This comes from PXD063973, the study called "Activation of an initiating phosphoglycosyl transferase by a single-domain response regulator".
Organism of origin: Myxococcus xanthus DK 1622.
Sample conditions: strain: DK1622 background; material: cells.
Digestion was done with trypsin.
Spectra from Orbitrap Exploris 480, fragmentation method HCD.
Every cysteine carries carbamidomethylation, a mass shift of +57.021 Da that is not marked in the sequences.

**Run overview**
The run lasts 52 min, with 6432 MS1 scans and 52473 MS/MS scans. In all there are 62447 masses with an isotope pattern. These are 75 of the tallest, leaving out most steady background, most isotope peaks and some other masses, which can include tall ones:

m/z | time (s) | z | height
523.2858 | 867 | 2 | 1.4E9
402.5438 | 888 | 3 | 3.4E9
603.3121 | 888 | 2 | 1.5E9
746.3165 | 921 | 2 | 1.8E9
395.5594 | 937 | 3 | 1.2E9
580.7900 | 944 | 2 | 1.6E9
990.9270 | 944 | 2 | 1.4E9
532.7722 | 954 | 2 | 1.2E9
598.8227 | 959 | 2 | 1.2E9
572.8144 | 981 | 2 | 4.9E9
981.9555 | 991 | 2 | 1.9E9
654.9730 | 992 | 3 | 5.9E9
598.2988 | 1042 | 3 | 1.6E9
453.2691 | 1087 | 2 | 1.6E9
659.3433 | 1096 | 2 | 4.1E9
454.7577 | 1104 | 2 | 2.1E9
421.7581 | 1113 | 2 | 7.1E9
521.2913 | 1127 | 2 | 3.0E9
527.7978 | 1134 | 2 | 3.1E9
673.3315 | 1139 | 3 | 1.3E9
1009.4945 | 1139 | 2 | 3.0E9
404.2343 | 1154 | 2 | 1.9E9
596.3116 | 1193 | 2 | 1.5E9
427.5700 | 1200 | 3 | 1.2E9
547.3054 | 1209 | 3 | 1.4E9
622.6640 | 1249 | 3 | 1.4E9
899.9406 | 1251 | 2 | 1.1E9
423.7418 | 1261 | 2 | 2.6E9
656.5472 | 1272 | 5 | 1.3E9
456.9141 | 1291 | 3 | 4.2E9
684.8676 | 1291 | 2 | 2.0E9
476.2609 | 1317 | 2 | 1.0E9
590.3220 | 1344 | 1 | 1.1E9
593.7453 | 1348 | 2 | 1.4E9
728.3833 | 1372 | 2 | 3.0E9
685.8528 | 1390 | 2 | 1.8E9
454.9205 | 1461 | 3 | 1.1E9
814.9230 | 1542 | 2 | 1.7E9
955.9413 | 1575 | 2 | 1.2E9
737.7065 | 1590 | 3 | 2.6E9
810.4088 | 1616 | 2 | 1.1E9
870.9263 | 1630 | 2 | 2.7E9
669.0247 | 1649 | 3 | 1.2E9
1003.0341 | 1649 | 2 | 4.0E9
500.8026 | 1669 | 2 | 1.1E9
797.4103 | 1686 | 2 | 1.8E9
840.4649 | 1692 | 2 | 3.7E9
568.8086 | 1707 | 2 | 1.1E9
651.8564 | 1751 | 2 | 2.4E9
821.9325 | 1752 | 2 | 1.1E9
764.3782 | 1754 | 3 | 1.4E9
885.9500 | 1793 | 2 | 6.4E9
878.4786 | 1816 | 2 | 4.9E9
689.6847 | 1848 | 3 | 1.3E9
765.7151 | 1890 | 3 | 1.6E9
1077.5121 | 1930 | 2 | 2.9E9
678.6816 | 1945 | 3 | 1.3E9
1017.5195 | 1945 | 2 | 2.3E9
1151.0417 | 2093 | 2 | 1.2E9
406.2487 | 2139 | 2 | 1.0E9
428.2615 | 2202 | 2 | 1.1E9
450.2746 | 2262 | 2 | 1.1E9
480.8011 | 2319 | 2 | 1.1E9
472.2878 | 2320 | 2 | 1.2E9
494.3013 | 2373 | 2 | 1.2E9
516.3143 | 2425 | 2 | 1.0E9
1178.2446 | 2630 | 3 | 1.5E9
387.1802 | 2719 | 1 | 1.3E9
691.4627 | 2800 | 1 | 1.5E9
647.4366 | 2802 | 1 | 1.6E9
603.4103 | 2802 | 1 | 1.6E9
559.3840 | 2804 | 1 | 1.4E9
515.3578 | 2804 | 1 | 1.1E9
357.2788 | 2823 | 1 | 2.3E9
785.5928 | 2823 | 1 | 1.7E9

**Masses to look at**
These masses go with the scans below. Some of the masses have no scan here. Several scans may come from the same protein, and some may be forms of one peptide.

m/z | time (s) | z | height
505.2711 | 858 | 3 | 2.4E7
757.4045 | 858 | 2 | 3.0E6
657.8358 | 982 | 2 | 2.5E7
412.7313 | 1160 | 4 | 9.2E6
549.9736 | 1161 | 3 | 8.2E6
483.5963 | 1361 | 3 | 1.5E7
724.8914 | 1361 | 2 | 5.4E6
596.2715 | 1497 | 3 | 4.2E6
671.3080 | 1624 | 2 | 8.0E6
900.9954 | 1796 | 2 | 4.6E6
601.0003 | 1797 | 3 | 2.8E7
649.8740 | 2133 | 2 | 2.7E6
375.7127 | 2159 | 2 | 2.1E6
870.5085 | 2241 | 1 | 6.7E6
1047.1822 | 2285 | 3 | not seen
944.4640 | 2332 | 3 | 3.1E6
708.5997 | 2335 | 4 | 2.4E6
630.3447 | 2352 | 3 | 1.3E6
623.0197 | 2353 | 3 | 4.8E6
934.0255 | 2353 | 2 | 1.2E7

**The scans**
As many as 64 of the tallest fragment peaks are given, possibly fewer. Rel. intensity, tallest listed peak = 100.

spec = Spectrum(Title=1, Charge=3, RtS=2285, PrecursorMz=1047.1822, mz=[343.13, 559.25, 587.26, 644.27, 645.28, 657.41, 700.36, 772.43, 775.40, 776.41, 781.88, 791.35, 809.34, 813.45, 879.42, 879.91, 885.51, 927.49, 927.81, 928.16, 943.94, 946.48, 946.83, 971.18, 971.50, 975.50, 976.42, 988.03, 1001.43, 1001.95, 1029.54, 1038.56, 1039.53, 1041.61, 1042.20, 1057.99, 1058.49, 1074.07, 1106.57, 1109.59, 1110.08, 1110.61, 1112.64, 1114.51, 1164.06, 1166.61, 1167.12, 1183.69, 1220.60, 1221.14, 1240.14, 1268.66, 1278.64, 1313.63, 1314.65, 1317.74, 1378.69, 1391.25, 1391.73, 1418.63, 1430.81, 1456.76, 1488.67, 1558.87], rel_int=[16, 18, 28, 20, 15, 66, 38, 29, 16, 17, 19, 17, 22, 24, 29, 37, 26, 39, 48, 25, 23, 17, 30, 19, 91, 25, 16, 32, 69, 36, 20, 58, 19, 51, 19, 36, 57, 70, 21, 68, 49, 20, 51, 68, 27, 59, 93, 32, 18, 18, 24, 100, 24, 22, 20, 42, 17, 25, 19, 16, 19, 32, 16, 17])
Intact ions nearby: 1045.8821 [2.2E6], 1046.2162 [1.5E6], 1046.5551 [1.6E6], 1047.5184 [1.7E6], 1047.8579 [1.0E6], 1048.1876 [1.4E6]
Likeliest peptide: LVATEADLVLLDEPTAAMDAVAEHETMQR
How sure: 90%
Annotated peaks: b7 at 700.36 | b8 at 813.45 | y16++ at 879.42 | y17++ at 943.94 | y8 at 1001.43 | y19++ at 1057.99 | y19++ 13C at 1058.49 | y20++ at 1114.51 | y21++ at 1164.06 | y22++ at 1220.60 | y24++ at 1313.63 | y13 at 1488.67

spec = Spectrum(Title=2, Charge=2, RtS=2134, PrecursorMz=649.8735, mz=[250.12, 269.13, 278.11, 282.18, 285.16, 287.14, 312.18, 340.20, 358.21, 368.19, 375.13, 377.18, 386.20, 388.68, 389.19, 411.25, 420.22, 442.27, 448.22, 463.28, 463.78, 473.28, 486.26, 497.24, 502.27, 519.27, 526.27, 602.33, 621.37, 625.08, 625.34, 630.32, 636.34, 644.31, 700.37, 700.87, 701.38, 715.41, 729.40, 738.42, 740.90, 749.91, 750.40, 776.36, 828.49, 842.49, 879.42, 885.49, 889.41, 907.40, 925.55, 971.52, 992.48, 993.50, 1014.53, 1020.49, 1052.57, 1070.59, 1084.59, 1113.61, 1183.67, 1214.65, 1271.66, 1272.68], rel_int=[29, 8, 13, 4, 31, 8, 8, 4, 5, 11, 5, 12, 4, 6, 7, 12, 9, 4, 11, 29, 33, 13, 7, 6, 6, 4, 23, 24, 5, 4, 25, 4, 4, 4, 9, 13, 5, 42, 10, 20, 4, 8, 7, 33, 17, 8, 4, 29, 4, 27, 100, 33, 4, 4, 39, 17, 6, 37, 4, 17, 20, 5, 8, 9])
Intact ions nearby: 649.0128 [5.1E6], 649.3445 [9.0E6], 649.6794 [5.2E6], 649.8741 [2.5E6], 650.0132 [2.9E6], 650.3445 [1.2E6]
Likeliest peptide: AKEIGMVLEVLP
How sure: 90%
Annotated peaks: b4 at 442.27 | b9++ at 486.26 | b6 at 630.32 | b7 at 729.40 | b9 at 971.52 | b10 at 1070.59 | b11 at 1183.67

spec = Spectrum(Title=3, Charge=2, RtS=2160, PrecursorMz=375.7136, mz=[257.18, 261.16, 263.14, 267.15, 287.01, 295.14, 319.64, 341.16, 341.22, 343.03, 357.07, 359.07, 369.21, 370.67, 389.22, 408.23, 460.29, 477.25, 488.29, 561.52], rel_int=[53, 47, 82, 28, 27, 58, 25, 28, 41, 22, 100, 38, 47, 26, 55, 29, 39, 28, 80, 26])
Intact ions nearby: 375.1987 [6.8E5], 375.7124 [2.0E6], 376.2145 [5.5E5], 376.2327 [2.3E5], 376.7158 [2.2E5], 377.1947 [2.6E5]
Likeliest peptide: no peptide assigned

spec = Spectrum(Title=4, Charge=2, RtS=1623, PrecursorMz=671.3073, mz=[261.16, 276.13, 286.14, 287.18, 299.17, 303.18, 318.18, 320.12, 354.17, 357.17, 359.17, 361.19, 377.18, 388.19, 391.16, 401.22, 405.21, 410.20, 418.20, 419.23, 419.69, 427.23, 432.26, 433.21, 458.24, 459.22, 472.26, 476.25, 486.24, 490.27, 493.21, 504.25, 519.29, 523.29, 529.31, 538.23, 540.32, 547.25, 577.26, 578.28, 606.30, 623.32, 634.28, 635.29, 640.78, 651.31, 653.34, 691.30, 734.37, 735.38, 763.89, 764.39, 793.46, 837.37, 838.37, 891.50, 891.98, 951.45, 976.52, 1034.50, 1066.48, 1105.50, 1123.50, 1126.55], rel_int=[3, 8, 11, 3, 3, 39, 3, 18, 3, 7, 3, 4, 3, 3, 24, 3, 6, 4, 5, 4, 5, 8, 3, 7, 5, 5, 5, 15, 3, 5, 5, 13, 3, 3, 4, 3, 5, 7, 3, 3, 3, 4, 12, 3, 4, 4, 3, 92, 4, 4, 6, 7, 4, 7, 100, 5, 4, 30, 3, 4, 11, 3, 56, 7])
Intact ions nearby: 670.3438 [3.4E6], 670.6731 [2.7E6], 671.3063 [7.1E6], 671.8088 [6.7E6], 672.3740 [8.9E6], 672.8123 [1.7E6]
Likeliest peptide: AFGDLFGSEDQR
How sure: 99%
Annotated peaks: LF internal at 261.16 | b3 at 276.13 | GDL internal at 286.14 | y2 at 303.18 | LFG internal at 318.18 | FGD internal at 320.12 | b4 at 391.16 | LFGS internal at 405.21 | y3 at 418.20 | y7++ at 419.69 | FGDL internal at 433.21 | a5 at 476.25 | b5-H2O at 486.24 | b5 at 504.25 | y4 at 547.25 | a6 at 623.32 | y5 at 634.28 | b6 at 651.31 | y6 at 691.30 | y7 at 838.37 | y8 at 951.45 | y9 at 1066.48 | y10-H2O at 1105.50 | y10 at 1123.50

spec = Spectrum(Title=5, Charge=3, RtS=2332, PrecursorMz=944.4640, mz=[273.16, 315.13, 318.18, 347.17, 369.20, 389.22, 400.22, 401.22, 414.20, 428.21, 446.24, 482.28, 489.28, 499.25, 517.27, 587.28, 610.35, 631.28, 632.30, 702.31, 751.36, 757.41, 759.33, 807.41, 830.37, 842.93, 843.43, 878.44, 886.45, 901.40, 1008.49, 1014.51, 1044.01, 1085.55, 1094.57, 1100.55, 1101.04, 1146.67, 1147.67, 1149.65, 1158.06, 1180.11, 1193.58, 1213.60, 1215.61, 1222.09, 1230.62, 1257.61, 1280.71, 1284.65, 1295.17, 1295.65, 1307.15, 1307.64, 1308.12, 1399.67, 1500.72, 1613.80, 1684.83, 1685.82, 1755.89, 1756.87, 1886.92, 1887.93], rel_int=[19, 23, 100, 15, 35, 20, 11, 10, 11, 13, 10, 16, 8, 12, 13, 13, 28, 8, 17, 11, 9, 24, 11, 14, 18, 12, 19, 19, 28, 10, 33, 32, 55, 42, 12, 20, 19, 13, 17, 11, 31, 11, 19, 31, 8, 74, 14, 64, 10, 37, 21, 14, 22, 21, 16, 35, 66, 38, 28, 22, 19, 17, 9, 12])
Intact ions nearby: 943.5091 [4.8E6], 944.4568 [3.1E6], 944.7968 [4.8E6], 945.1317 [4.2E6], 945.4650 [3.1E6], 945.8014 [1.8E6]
Likeliest peptide: AFVAGADIAEMAALTDAQAQEFGALGHR
How sure: 99%
Annotated peaks: DAQ internal at 315.13 | b3 at 318.18 | y3 at 369.20 | b4 at 389.22 | b5 at 446.24 | y4 at 482.28 | a6 at 489.28 | y9-NH3++ at 499.25 | b6 at 517.27 | y6 at 610.35 | b7 at 632.30 | y7 at 757.41 | y15++ at 807.41 | y16++ at 842.93 | y16++ 13C at 843.43 | y17++ at 878.44 | y8 at 886.45 | y19++ at 1008.49 | y9 at 1014.51 | y20++ at 1044.01 | y10 at 1085.55 | y21++ at 1100.55 | y22++ at 1158.06 | y23++ at 1193.58 | y11 at 1213.60 | y24++ at 1222.09 | y25++ at 1257.61 | y12 at 1284.65 | y26++ at 1307.15 | y13 at 1399.67 | y14 at 1500.72 | y15 at 1613.80 | y16 at 1684.83 | y17 at 1755.89 | y18 at 1886.92 | y18 13C at 1887.93

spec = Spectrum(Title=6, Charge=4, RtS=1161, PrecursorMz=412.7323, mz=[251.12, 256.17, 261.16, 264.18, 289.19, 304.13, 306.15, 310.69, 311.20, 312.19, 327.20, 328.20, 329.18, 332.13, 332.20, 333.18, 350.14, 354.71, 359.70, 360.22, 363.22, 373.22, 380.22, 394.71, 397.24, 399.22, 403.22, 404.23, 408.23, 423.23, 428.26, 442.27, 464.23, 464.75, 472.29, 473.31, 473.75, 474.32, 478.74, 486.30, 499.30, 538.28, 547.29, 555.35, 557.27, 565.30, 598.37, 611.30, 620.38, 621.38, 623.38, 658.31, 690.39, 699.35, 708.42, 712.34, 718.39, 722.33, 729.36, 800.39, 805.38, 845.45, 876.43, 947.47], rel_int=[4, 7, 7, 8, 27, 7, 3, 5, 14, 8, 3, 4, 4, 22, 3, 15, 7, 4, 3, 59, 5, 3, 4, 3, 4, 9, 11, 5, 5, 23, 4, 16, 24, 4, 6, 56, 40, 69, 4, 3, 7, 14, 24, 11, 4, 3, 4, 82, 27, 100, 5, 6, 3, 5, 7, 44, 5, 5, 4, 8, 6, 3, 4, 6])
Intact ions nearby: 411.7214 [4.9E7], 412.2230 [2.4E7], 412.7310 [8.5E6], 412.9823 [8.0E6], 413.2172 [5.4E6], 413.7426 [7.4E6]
Likeliest peptide: AKELIFTGDRIDAAK
How sure: 99%
Annotated peaks: y3 at 289.19 | b3 at 329.18 | precursor-H2O++++ at 408.23 | y8++ at 423.23 | b4 at 442.27 | y9-H2O++ at 464.75 | y9++ at 473.75 | y10-H2O++ at 538.28 | y10++ at 547.29 | b5 at 555.35 | y8 at 845.45

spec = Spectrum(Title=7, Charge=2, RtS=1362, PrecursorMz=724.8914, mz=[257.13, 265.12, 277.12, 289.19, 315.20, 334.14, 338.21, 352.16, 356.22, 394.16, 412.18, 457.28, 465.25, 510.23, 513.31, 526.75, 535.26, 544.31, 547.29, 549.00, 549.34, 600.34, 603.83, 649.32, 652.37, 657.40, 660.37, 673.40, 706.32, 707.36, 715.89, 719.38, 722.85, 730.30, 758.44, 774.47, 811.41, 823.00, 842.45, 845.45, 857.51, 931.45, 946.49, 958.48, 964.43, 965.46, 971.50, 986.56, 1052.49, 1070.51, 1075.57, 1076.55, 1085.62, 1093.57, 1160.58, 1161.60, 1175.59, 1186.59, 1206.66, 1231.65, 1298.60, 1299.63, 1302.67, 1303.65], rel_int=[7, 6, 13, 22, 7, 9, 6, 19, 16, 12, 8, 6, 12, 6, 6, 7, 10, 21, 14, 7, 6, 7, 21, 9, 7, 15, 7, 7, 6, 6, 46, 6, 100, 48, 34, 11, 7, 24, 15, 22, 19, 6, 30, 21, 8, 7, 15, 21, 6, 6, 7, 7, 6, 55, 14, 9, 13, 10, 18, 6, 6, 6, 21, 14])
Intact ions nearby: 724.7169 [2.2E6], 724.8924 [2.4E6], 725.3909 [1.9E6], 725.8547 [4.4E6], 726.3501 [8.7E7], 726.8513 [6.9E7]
Compared with scan 6, the neutral mass is about 199.13 Da lighter. The peaks in common include scan 6's y3, y8 and y10++. Shifted by that mass: scan 6's b5 to 356.22 (b3 here).
Likeliest peptide: ELIFTGDRIDAAK
How sure: 99%
Annotated peaks: y3 at 289.19 | b3-H2O at 338.21 | b3 at 356.22 | y9-NH3++ at 465.25 | y10++ at 547.29 | y11++ at 603.83 | y12++ at 660.37 | y6 at 673.40 | precursor-H2O++ at 715.89 | y8 at 845.45 | y9 at 946.49 | y10-H2O at 1075.57 | y10-NH3 at 1076.55 | y10 at 1093.57 | b10 at 1160.58 | y11 at 1206.66 | b11 at 1231.65 | b12 at 1302.67

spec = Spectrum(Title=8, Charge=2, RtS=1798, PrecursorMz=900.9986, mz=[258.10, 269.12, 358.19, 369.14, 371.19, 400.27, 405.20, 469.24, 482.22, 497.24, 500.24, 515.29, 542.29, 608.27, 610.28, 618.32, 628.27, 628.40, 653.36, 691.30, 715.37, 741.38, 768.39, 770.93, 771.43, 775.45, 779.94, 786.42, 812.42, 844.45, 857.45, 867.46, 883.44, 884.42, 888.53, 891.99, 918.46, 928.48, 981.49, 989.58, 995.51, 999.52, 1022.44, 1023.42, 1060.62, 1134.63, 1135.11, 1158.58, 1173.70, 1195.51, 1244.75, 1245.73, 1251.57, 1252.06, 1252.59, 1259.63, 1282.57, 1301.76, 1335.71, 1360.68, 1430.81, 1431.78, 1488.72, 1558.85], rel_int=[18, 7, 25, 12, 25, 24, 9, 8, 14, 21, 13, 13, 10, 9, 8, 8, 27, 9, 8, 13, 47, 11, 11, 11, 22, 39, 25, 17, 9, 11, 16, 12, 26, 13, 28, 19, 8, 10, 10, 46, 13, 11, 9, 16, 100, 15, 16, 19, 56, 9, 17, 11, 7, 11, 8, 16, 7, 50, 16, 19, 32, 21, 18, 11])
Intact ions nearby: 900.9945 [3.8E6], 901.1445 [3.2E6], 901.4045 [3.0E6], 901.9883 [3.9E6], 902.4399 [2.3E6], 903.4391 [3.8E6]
Likeliest peptide: LEQEGAIATLFIDRPK
How sure: 99%
Annotated peaks: b3 at 371.19 | y3 at 400.27 | b4-H2O at 482.22 | b4 at 500.24 | y4 at 515.29 | b6-H2O at 610.28 | b7 at 741.38 | y14-H2O++ at 770.93 | y14-NH3++ at 771.43 | y6 at 775.45 | y14++ at 779.94 | b8 at 812.42 | y15++ at 844.45 | y7 at 888.53 | precursor-H2O++ at 891.99 | y8 at 989.58 | y9 at 1060.62 | y10 at 1173.70 | y11 at 1244.75 | y12 at 1301.76 | y13 at 1430.81 | y14 at 1558.85

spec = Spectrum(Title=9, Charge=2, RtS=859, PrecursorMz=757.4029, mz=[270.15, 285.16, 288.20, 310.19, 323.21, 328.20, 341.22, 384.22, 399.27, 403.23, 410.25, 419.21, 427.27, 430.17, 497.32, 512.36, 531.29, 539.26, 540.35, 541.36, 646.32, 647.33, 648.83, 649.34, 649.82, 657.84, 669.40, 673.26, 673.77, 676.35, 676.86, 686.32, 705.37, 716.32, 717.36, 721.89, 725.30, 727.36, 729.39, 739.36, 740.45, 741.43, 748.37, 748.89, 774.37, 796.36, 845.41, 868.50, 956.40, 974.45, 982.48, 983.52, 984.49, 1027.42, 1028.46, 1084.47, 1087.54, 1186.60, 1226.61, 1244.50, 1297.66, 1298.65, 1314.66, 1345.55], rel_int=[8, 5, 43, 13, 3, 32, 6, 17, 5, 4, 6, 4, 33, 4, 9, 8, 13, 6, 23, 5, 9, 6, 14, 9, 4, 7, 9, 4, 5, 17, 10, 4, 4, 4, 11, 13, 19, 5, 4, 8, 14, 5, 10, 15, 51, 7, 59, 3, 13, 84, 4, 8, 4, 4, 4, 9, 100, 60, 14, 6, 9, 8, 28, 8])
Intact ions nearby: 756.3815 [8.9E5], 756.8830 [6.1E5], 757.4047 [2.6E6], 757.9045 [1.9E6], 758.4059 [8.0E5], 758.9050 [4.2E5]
Likeliest peptide: AKQVIEAGADQDLR
How sure: 99%
Annotated peaks: y2 at 288.20 | b3-H2O at 310.19 | b3 at 328.20 | QVI internal at 341.22 | a4 at 399.27 | y3 at 403.23 | b4-NH3 at 410.25 | b4 at 427.27 | y4 at 531.29 | b5 at 540.35 | y5 at 646.32 | y12-H2O++ at 648.83 | y12++ at 657.84 | b6 at 669.40 | y6 at 717.36 | y13++ at 721.89 | precursor-NH3++ at 748.89 | y7 at 774.37 | y8 at 845.41 | b9 at 868.50 | y9 at 974.45 | b10 at 983.52 | y10 at 1087.54 | y11 at 1186.60 | b12 at 1226.61 | y12-NH3 at 1297.66 | y12 at 1314.66

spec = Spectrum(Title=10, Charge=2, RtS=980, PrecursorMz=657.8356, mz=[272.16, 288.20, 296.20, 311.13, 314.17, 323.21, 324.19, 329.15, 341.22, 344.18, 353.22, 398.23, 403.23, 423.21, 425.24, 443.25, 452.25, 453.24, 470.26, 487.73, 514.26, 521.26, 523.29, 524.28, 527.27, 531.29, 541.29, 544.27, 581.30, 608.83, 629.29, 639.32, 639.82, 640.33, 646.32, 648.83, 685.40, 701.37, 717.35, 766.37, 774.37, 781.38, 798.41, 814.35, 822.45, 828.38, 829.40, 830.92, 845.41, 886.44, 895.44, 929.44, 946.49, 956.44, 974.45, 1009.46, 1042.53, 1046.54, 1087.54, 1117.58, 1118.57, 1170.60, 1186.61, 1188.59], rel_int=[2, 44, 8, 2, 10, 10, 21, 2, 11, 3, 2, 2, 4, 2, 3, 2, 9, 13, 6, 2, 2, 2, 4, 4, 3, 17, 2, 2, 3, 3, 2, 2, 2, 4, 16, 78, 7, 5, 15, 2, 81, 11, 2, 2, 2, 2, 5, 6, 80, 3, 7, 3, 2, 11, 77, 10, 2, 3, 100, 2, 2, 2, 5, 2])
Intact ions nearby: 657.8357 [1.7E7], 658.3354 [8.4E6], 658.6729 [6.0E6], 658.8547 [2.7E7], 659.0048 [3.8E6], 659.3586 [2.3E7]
Compared with scan 9, this peptide measures about 199.13 Da lighter. Recurring here: that scan's y4, y5, y6, y7, y8, y9, y10 and y11. Moved by the same mass: that scan's b5 to 341.22 (b3 here), b6 to 470.26 (b4 here).
Likeliest peptide: QVIEAGADQDLR
How sure: 99%
Annotated peaks: y2 at 288.20 | IEA internal at 314.17 | b3-H2O at 323.21 | b3-NH3 at 324.19 | EAGA internal at 329.15 | b3 at 341.22 | y3 at 403.23 | y8++ at 423.21 | b4-H2O at 452.25 | b4-NH3 at 453.24 | b4 at 470.26 | y9++ at 487.73 | y4-NH3 at 514.26 | b5-H2O at 523.29 | b5-NH3 at 524.28 | y4 at 531.29 | b5 at 541.29 | b6-NH3 at 581.30 | y5-NH3 at 629.29 | y5 at 646.32 | precursor-H2O++ at 648.83 | y6 at 717.35 | b8-H2O at 766.37 | y7 at 774.37 | y8-NH3 at 828.38 | y8 at 845.41 | y9-H2O at 956.44 | y9 at 974.45 | b10-H2O at 1009.46 | y10 at 1087.54 | y11 at 1186.61

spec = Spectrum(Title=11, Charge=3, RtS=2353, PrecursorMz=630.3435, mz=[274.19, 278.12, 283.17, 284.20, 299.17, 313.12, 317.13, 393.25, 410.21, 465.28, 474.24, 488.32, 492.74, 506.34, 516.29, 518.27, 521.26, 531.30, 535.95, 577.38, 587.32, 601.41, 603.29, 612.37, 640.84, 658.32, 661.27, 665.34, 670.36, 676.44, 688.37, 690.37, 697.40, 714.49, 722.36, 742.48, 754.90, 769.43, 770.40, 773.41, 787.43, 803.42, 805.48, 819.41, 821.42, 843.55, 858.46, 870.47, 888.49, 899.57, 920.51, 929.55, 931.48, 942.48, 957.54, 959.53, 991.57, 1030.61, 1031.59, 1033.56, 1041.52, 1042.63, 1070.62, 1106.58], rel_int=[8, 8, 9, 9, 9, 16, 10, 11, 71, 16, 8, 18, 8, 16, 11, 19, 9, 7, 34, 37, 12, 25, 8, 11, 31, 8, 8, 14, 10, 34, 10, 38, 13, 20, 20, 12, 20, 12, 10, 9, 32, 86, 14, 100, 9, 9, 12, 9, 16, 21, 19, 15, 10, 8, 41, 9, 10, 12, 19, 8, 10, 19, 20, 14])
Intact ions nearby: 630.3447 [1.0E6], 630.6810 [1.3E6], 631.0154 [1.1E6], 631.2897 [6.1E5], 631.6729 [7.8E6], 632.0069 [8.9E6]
Likeliest peptide: not identified

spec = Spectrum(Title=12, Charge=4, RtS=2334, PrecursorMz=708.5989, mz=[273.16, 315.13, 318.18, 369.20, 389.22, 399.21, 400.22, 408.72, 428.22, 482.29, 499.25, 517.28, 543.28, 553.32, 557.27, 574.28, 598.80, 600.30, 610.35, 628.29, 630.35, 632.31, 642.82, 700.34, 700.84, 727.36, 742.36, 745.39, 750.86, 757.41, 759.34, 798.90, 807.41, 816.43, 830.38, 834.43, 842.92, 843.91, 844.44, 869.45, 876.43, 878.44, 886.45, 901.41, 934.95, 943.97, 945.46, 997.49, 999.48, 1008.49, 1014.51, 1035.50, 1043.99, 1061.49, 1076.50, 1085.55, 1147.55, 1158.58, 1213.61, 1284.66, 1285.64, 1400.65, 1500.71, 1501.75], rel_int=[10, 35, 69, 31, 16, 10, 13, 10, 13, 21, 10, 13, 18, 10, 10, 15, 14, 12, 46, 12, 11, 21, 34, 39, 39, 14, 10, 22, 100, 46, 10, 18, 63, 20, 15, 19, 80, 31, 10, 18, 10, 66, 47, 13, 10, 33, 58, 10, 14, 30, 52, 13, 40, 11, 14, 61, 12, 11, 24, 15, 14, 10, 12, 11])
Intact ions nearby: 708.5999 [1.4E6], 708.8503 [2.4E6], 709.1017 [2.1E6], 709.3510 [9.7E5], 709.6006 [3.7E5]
The same neutral mass as scan 5, at another charge and at about the same time. Recurring here: scan 5's y11, y12, y14, y15++, y16++, y17++, y19++ and y20++.
Likeliest peptide: AFVAGADIAEMAALTDAQAQEFGALGHR
How sure: 99%
Annotated peaks: DAQ internal at 315.13 | b3 at 318.18 | y3 at 369.20 | b4 at 389.22 | y4 at 482.29 | y9-NH3++ at 499.25 | b6 at 517.28 | y10++ at 543.28 | y5 at 553.32 | y11-NH3++ at 598.80 | y6 at 610.35 | b7 at 632.31 | y12++ at 642.82 | y13++ at 700.34 | y13++ 13C at 700.84 | y14-NH3++ at 742.36 | b8 at 745.39 | y14++ at 750.86 | y7 at 757.41 | y15-NH3++ at 798.90 | y15++ at 807.41 | b9 at 816.43 | y16++ at 842.92 | y17-H2O++ at 869.45 | y17++ at 878.44 | y8 at 886.45 | y18-H2O++ at 934.95 | y18++ at 943.97 | b10 at 945.46 | y9-NH3 at 997.49 | y19-H2O++ at 999.48 | y19++ at 1008.49 | y9 at 1014.51 | y20-NH3++ at 1035.50 | y20++ at 1043.99 | b11 at 1076.50 | y10 at 1085.55 | b12 at 1147.55 | y11 at 1213.61 | y12 at 1284.66 | y14 at 1500.71

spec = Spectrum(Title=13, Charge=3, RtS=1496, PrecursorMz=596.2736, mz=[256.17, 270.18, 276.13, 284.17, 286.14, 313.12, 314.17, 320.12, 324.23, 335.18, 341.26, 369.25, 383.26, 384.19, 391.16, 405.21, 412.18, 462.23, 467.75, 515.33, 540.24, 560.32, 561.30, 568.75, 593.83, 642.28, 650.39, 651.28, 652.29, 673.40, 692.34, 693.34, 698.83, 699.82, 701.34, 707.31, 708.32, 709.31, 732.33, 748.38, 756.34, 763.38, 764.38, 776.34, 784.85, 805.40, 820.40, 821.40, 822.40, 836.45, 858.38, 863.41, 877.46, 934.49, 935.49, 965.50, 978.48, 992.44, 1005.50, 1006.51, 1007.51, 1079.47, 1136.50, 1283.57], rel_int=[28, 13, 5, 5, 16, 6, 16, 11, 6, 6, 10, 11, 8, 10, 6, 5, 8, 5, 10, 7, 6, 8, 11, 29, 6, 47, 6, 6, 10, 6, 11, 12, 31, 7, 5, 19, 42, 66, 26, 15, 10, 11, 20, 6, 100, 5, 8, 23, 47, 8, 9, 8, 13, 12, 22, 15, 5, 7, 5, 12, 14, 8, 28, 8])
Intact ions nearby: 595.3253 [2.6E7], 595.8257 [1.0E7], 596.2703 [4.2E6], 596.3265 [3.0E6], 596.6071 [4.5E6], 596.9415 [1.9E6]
Relative to scan 4, this peptide measures about 445.20 Da heavier. Shared peaks include scan 4's b3 and b4. Moved by the same mass: scan 4's y2 to 748.38 (y6 here), y3 to 863.41 (y7 here), y4 to 992.44 (y8 here), y5 to 1079.47 (y9 here), y6 to 1136.50 (y10 here).
Likeliest peptide: AFGDLFGSEDQREGMK
How sure: 99%
Annotated peaks: b3 at 276.13 | GDL internal at 286.14 | FGD internal at 320.12 | y3 at 335.18 | b4 at 391.16 | LFGS internal at 405.21 | y9++ at 540.24 | y10++ at 568.75 | y11++ at 642.28 | y12++ at 698.83 | y6 at 748.38 | y13++ at 756.34 | y14-NH3++ at 776.34 | y14++ at 784.85 | y15++ at 858.38 | y7 at 863.41 | y8 at 992.44 | y9 at 1079.47 | y10 at 1136.50 | y11 at 1283.57
Probable co-eluting peptide: VGVLLGGMSAER, 2+, precursor 594.83. Ions: b3 at 256.17 | b4 at 369.25 | y4 at 462.23 | y7 at 707.31 | y8 at 820.40

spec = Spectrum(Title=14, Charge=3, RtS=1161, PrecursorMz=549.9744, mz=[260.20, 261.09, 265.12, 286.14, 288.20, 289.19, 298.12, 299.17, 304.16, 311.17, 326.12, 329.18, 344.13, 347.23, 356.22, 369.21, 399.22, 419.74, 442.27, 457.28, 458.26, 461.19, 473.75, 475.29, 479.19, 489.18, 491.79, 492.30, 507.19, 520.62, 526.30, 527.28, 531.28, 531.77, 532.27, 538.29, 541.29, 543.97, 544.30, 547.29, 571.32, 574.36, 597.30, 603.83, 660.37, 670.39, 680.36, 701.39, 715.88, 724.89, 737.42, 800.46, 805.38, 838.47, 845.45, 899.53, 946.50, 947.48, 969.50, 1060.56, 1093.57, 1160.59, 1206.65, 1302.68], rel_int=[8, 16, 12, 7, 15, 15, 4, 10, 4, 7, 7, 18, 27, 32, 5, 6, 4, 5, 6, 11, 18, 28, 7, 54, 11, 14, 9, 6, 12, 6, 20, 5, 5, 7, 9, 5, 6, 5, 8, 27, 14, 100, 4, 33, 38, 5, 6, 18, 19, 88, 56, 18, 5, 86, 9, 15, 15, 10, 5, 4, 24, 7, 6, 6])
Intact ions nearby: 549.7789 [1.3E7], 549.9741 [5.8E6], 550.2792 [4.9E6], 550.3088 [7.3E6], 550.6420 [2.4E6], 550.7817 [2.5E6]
The same neutral mass as scan 6, at another charge and at about the same time. Shared peaks include scan 6's b3, b4, y3, y8, y9++ and y10++.
Likeliest peptide: AKELIFTGDRIDAAK
How sure: 99%
Annotated peaks: y3 at 289.19 | b3-H2O at 311.17 | b3 at 329.18 | ELI internal at 356.22 | b4 at 442.27 | y9++ at 473.75 | y14+++ at 526.30 | precursor-H2O+++ at 543.97 | precursor-NH3+++ at 544.30 | y10++ at 547.29 | y11++ at 603.83 | y12++ at 660.37 | b12++ at 680.36 | b13++ at 715.88 | y13++ at 724.89 | y8 at 845.45 | y9 at 946.50 | y10 at 1093.57 | y11 at 1206.65
Probable co-eluting peptide: EMTYVQSLK, 2+, precursor 549.78. Ions: y2 at 260.20 | b2 at 261.09 | y3 at 347.23 | y4 at 475.29 | y5 at 574.36 | y6 at 737.42 | y7 at 838.47 | y8 at 969.50

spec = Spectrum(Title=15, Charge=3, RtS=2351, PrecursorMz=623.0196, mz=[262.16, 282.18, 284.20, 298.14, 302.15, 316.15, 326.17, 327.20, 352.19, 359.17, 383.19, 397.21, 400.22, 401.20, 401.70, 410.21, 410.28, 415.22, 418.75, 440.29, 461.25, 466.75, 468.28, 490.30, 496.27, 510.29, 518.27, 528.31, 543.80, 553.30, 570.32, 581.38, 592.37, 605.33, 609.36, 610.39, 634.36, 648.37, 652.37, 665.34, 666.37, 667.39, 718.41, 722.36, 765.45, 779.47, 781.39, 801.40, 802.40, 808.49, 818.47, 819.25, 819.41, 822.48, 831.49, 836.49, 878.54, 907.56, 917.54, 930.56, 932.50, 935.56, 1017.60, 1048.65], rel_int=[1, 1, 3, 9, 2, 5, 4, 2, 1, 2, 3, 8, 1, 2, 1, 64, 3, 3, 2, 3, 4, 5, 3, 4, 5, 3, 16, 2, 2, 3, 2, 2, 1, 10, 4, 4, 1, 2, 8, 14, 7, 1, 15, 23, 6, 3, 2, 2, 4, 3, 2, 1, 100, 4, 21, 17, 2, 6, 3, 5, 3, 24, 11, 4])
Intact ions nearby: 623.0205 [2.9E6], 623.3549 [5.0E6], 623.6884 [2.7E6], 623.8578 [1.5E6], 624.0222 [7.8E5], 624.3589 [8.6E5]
Likeliest peptide: LGLPEVGLGVIPGFGGTQR
How sure: 99%
Annotated peaks: b3 at 284.20 | PGF internal at 302.15 | PEV internal at 326.17 | VGLG internal at 327.20 | PGFG internal at 359.17 | PEVG internal at 383.19 | GLPE internal at 397.21 | y8-H2O++ at 401.20 | y8-NH3++ at 401.70 | y8++ at 410.21 | y4 at 461.25 | y9++ at 466.75 | b5 at 510.29 | y5 at 518.27 | PEVGLG internal at 553.30 | b6 at 609.36 | b7-H2O at 648.37 | y6 at 665.34 | y7 at 722.36 | b8 at 779.47 | y8-H2O at 801.40 | a9 at 808.49 | b9-H2O at 818.47 | y8 at 819.41 | b9 at 836.49 | a10 at 907.56 | b10-H2O at 917.54 | y9 at 932.50 | b10 at 935.56 | b11 at 1048.65
Probable co-eluting peptide: DLSVLLDTITR, 2+, precursor 623.36. Ions: b3 at 316.15 | b4 at 415.22 | y4 at 490.30 | y5 at 605.33 | y6 at 718.41 | y7 at 831.49 | y8 at 930.56 | y9 at 1017.60

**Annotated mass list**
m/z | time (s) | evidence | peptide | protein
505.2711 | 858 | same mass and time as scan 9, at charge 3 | AKQVIEAGADQDLR | crt
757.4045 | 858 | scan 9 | AKQVIEAGADQDLR | crt
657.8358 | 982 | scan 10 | QVIEAGADQDLR | crt
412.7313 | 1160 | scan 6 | AKELIFTGDRIDAAK | crt
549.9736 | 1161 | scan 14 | AKELIFTGDRIDAAK | crt
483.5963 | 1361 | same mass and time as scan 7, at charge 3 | ELIFTGDRIDAAK | crt
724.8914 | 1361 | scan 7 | ELIFTGDRIDAAK | crt
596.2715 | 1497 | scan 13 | AFGDLFGSEDQREGMK | crt
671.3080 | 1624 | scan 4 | AFGDLFGSEDQR | crt
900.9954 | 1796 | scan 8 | LEQEGAIATLFIDRPK | crt
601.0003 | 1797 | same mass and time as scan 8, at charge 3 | LEQEGAIATLFIDRPK | crt
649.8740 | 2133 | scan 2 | AKEIGMVLEVLP | crt
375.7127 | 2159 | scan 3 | no label | -
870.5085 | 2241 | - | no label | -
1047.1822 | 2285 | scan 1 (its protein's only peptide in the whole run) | LVATEADLVLLDEPTAAMDAVAEHETMQR | Cation ABC transporter, ATP-binding protein (Q1D864) (rests on one peptide)
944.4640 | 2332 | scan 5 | AFVAGADIAEMAALTDAQAQEFGALGHR | crt
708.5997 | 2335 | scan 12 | AFVAGADIAEMAALTDAQAQEFGALGHR | crt
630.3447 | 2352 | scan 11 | no label | -
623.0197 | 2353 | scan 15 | LGLPEVGLGVIPGFGGTQR | crt
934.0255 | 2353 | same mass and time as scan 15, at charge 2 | LGLPEVGLGVIPGFGGTQR | crt

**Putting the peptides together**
- Scans 2, 4, 5, 6, 7, 8, 9, 10, 12, 13, 14 and 15: 10 peptides of 3-hydroxybutyryl-CoA dehydratase (crt, Q1D5U2). These scans cover residues 8-23, 59-86, 128-146, 156-182, 208-221 and 230-245 of its 258 residues.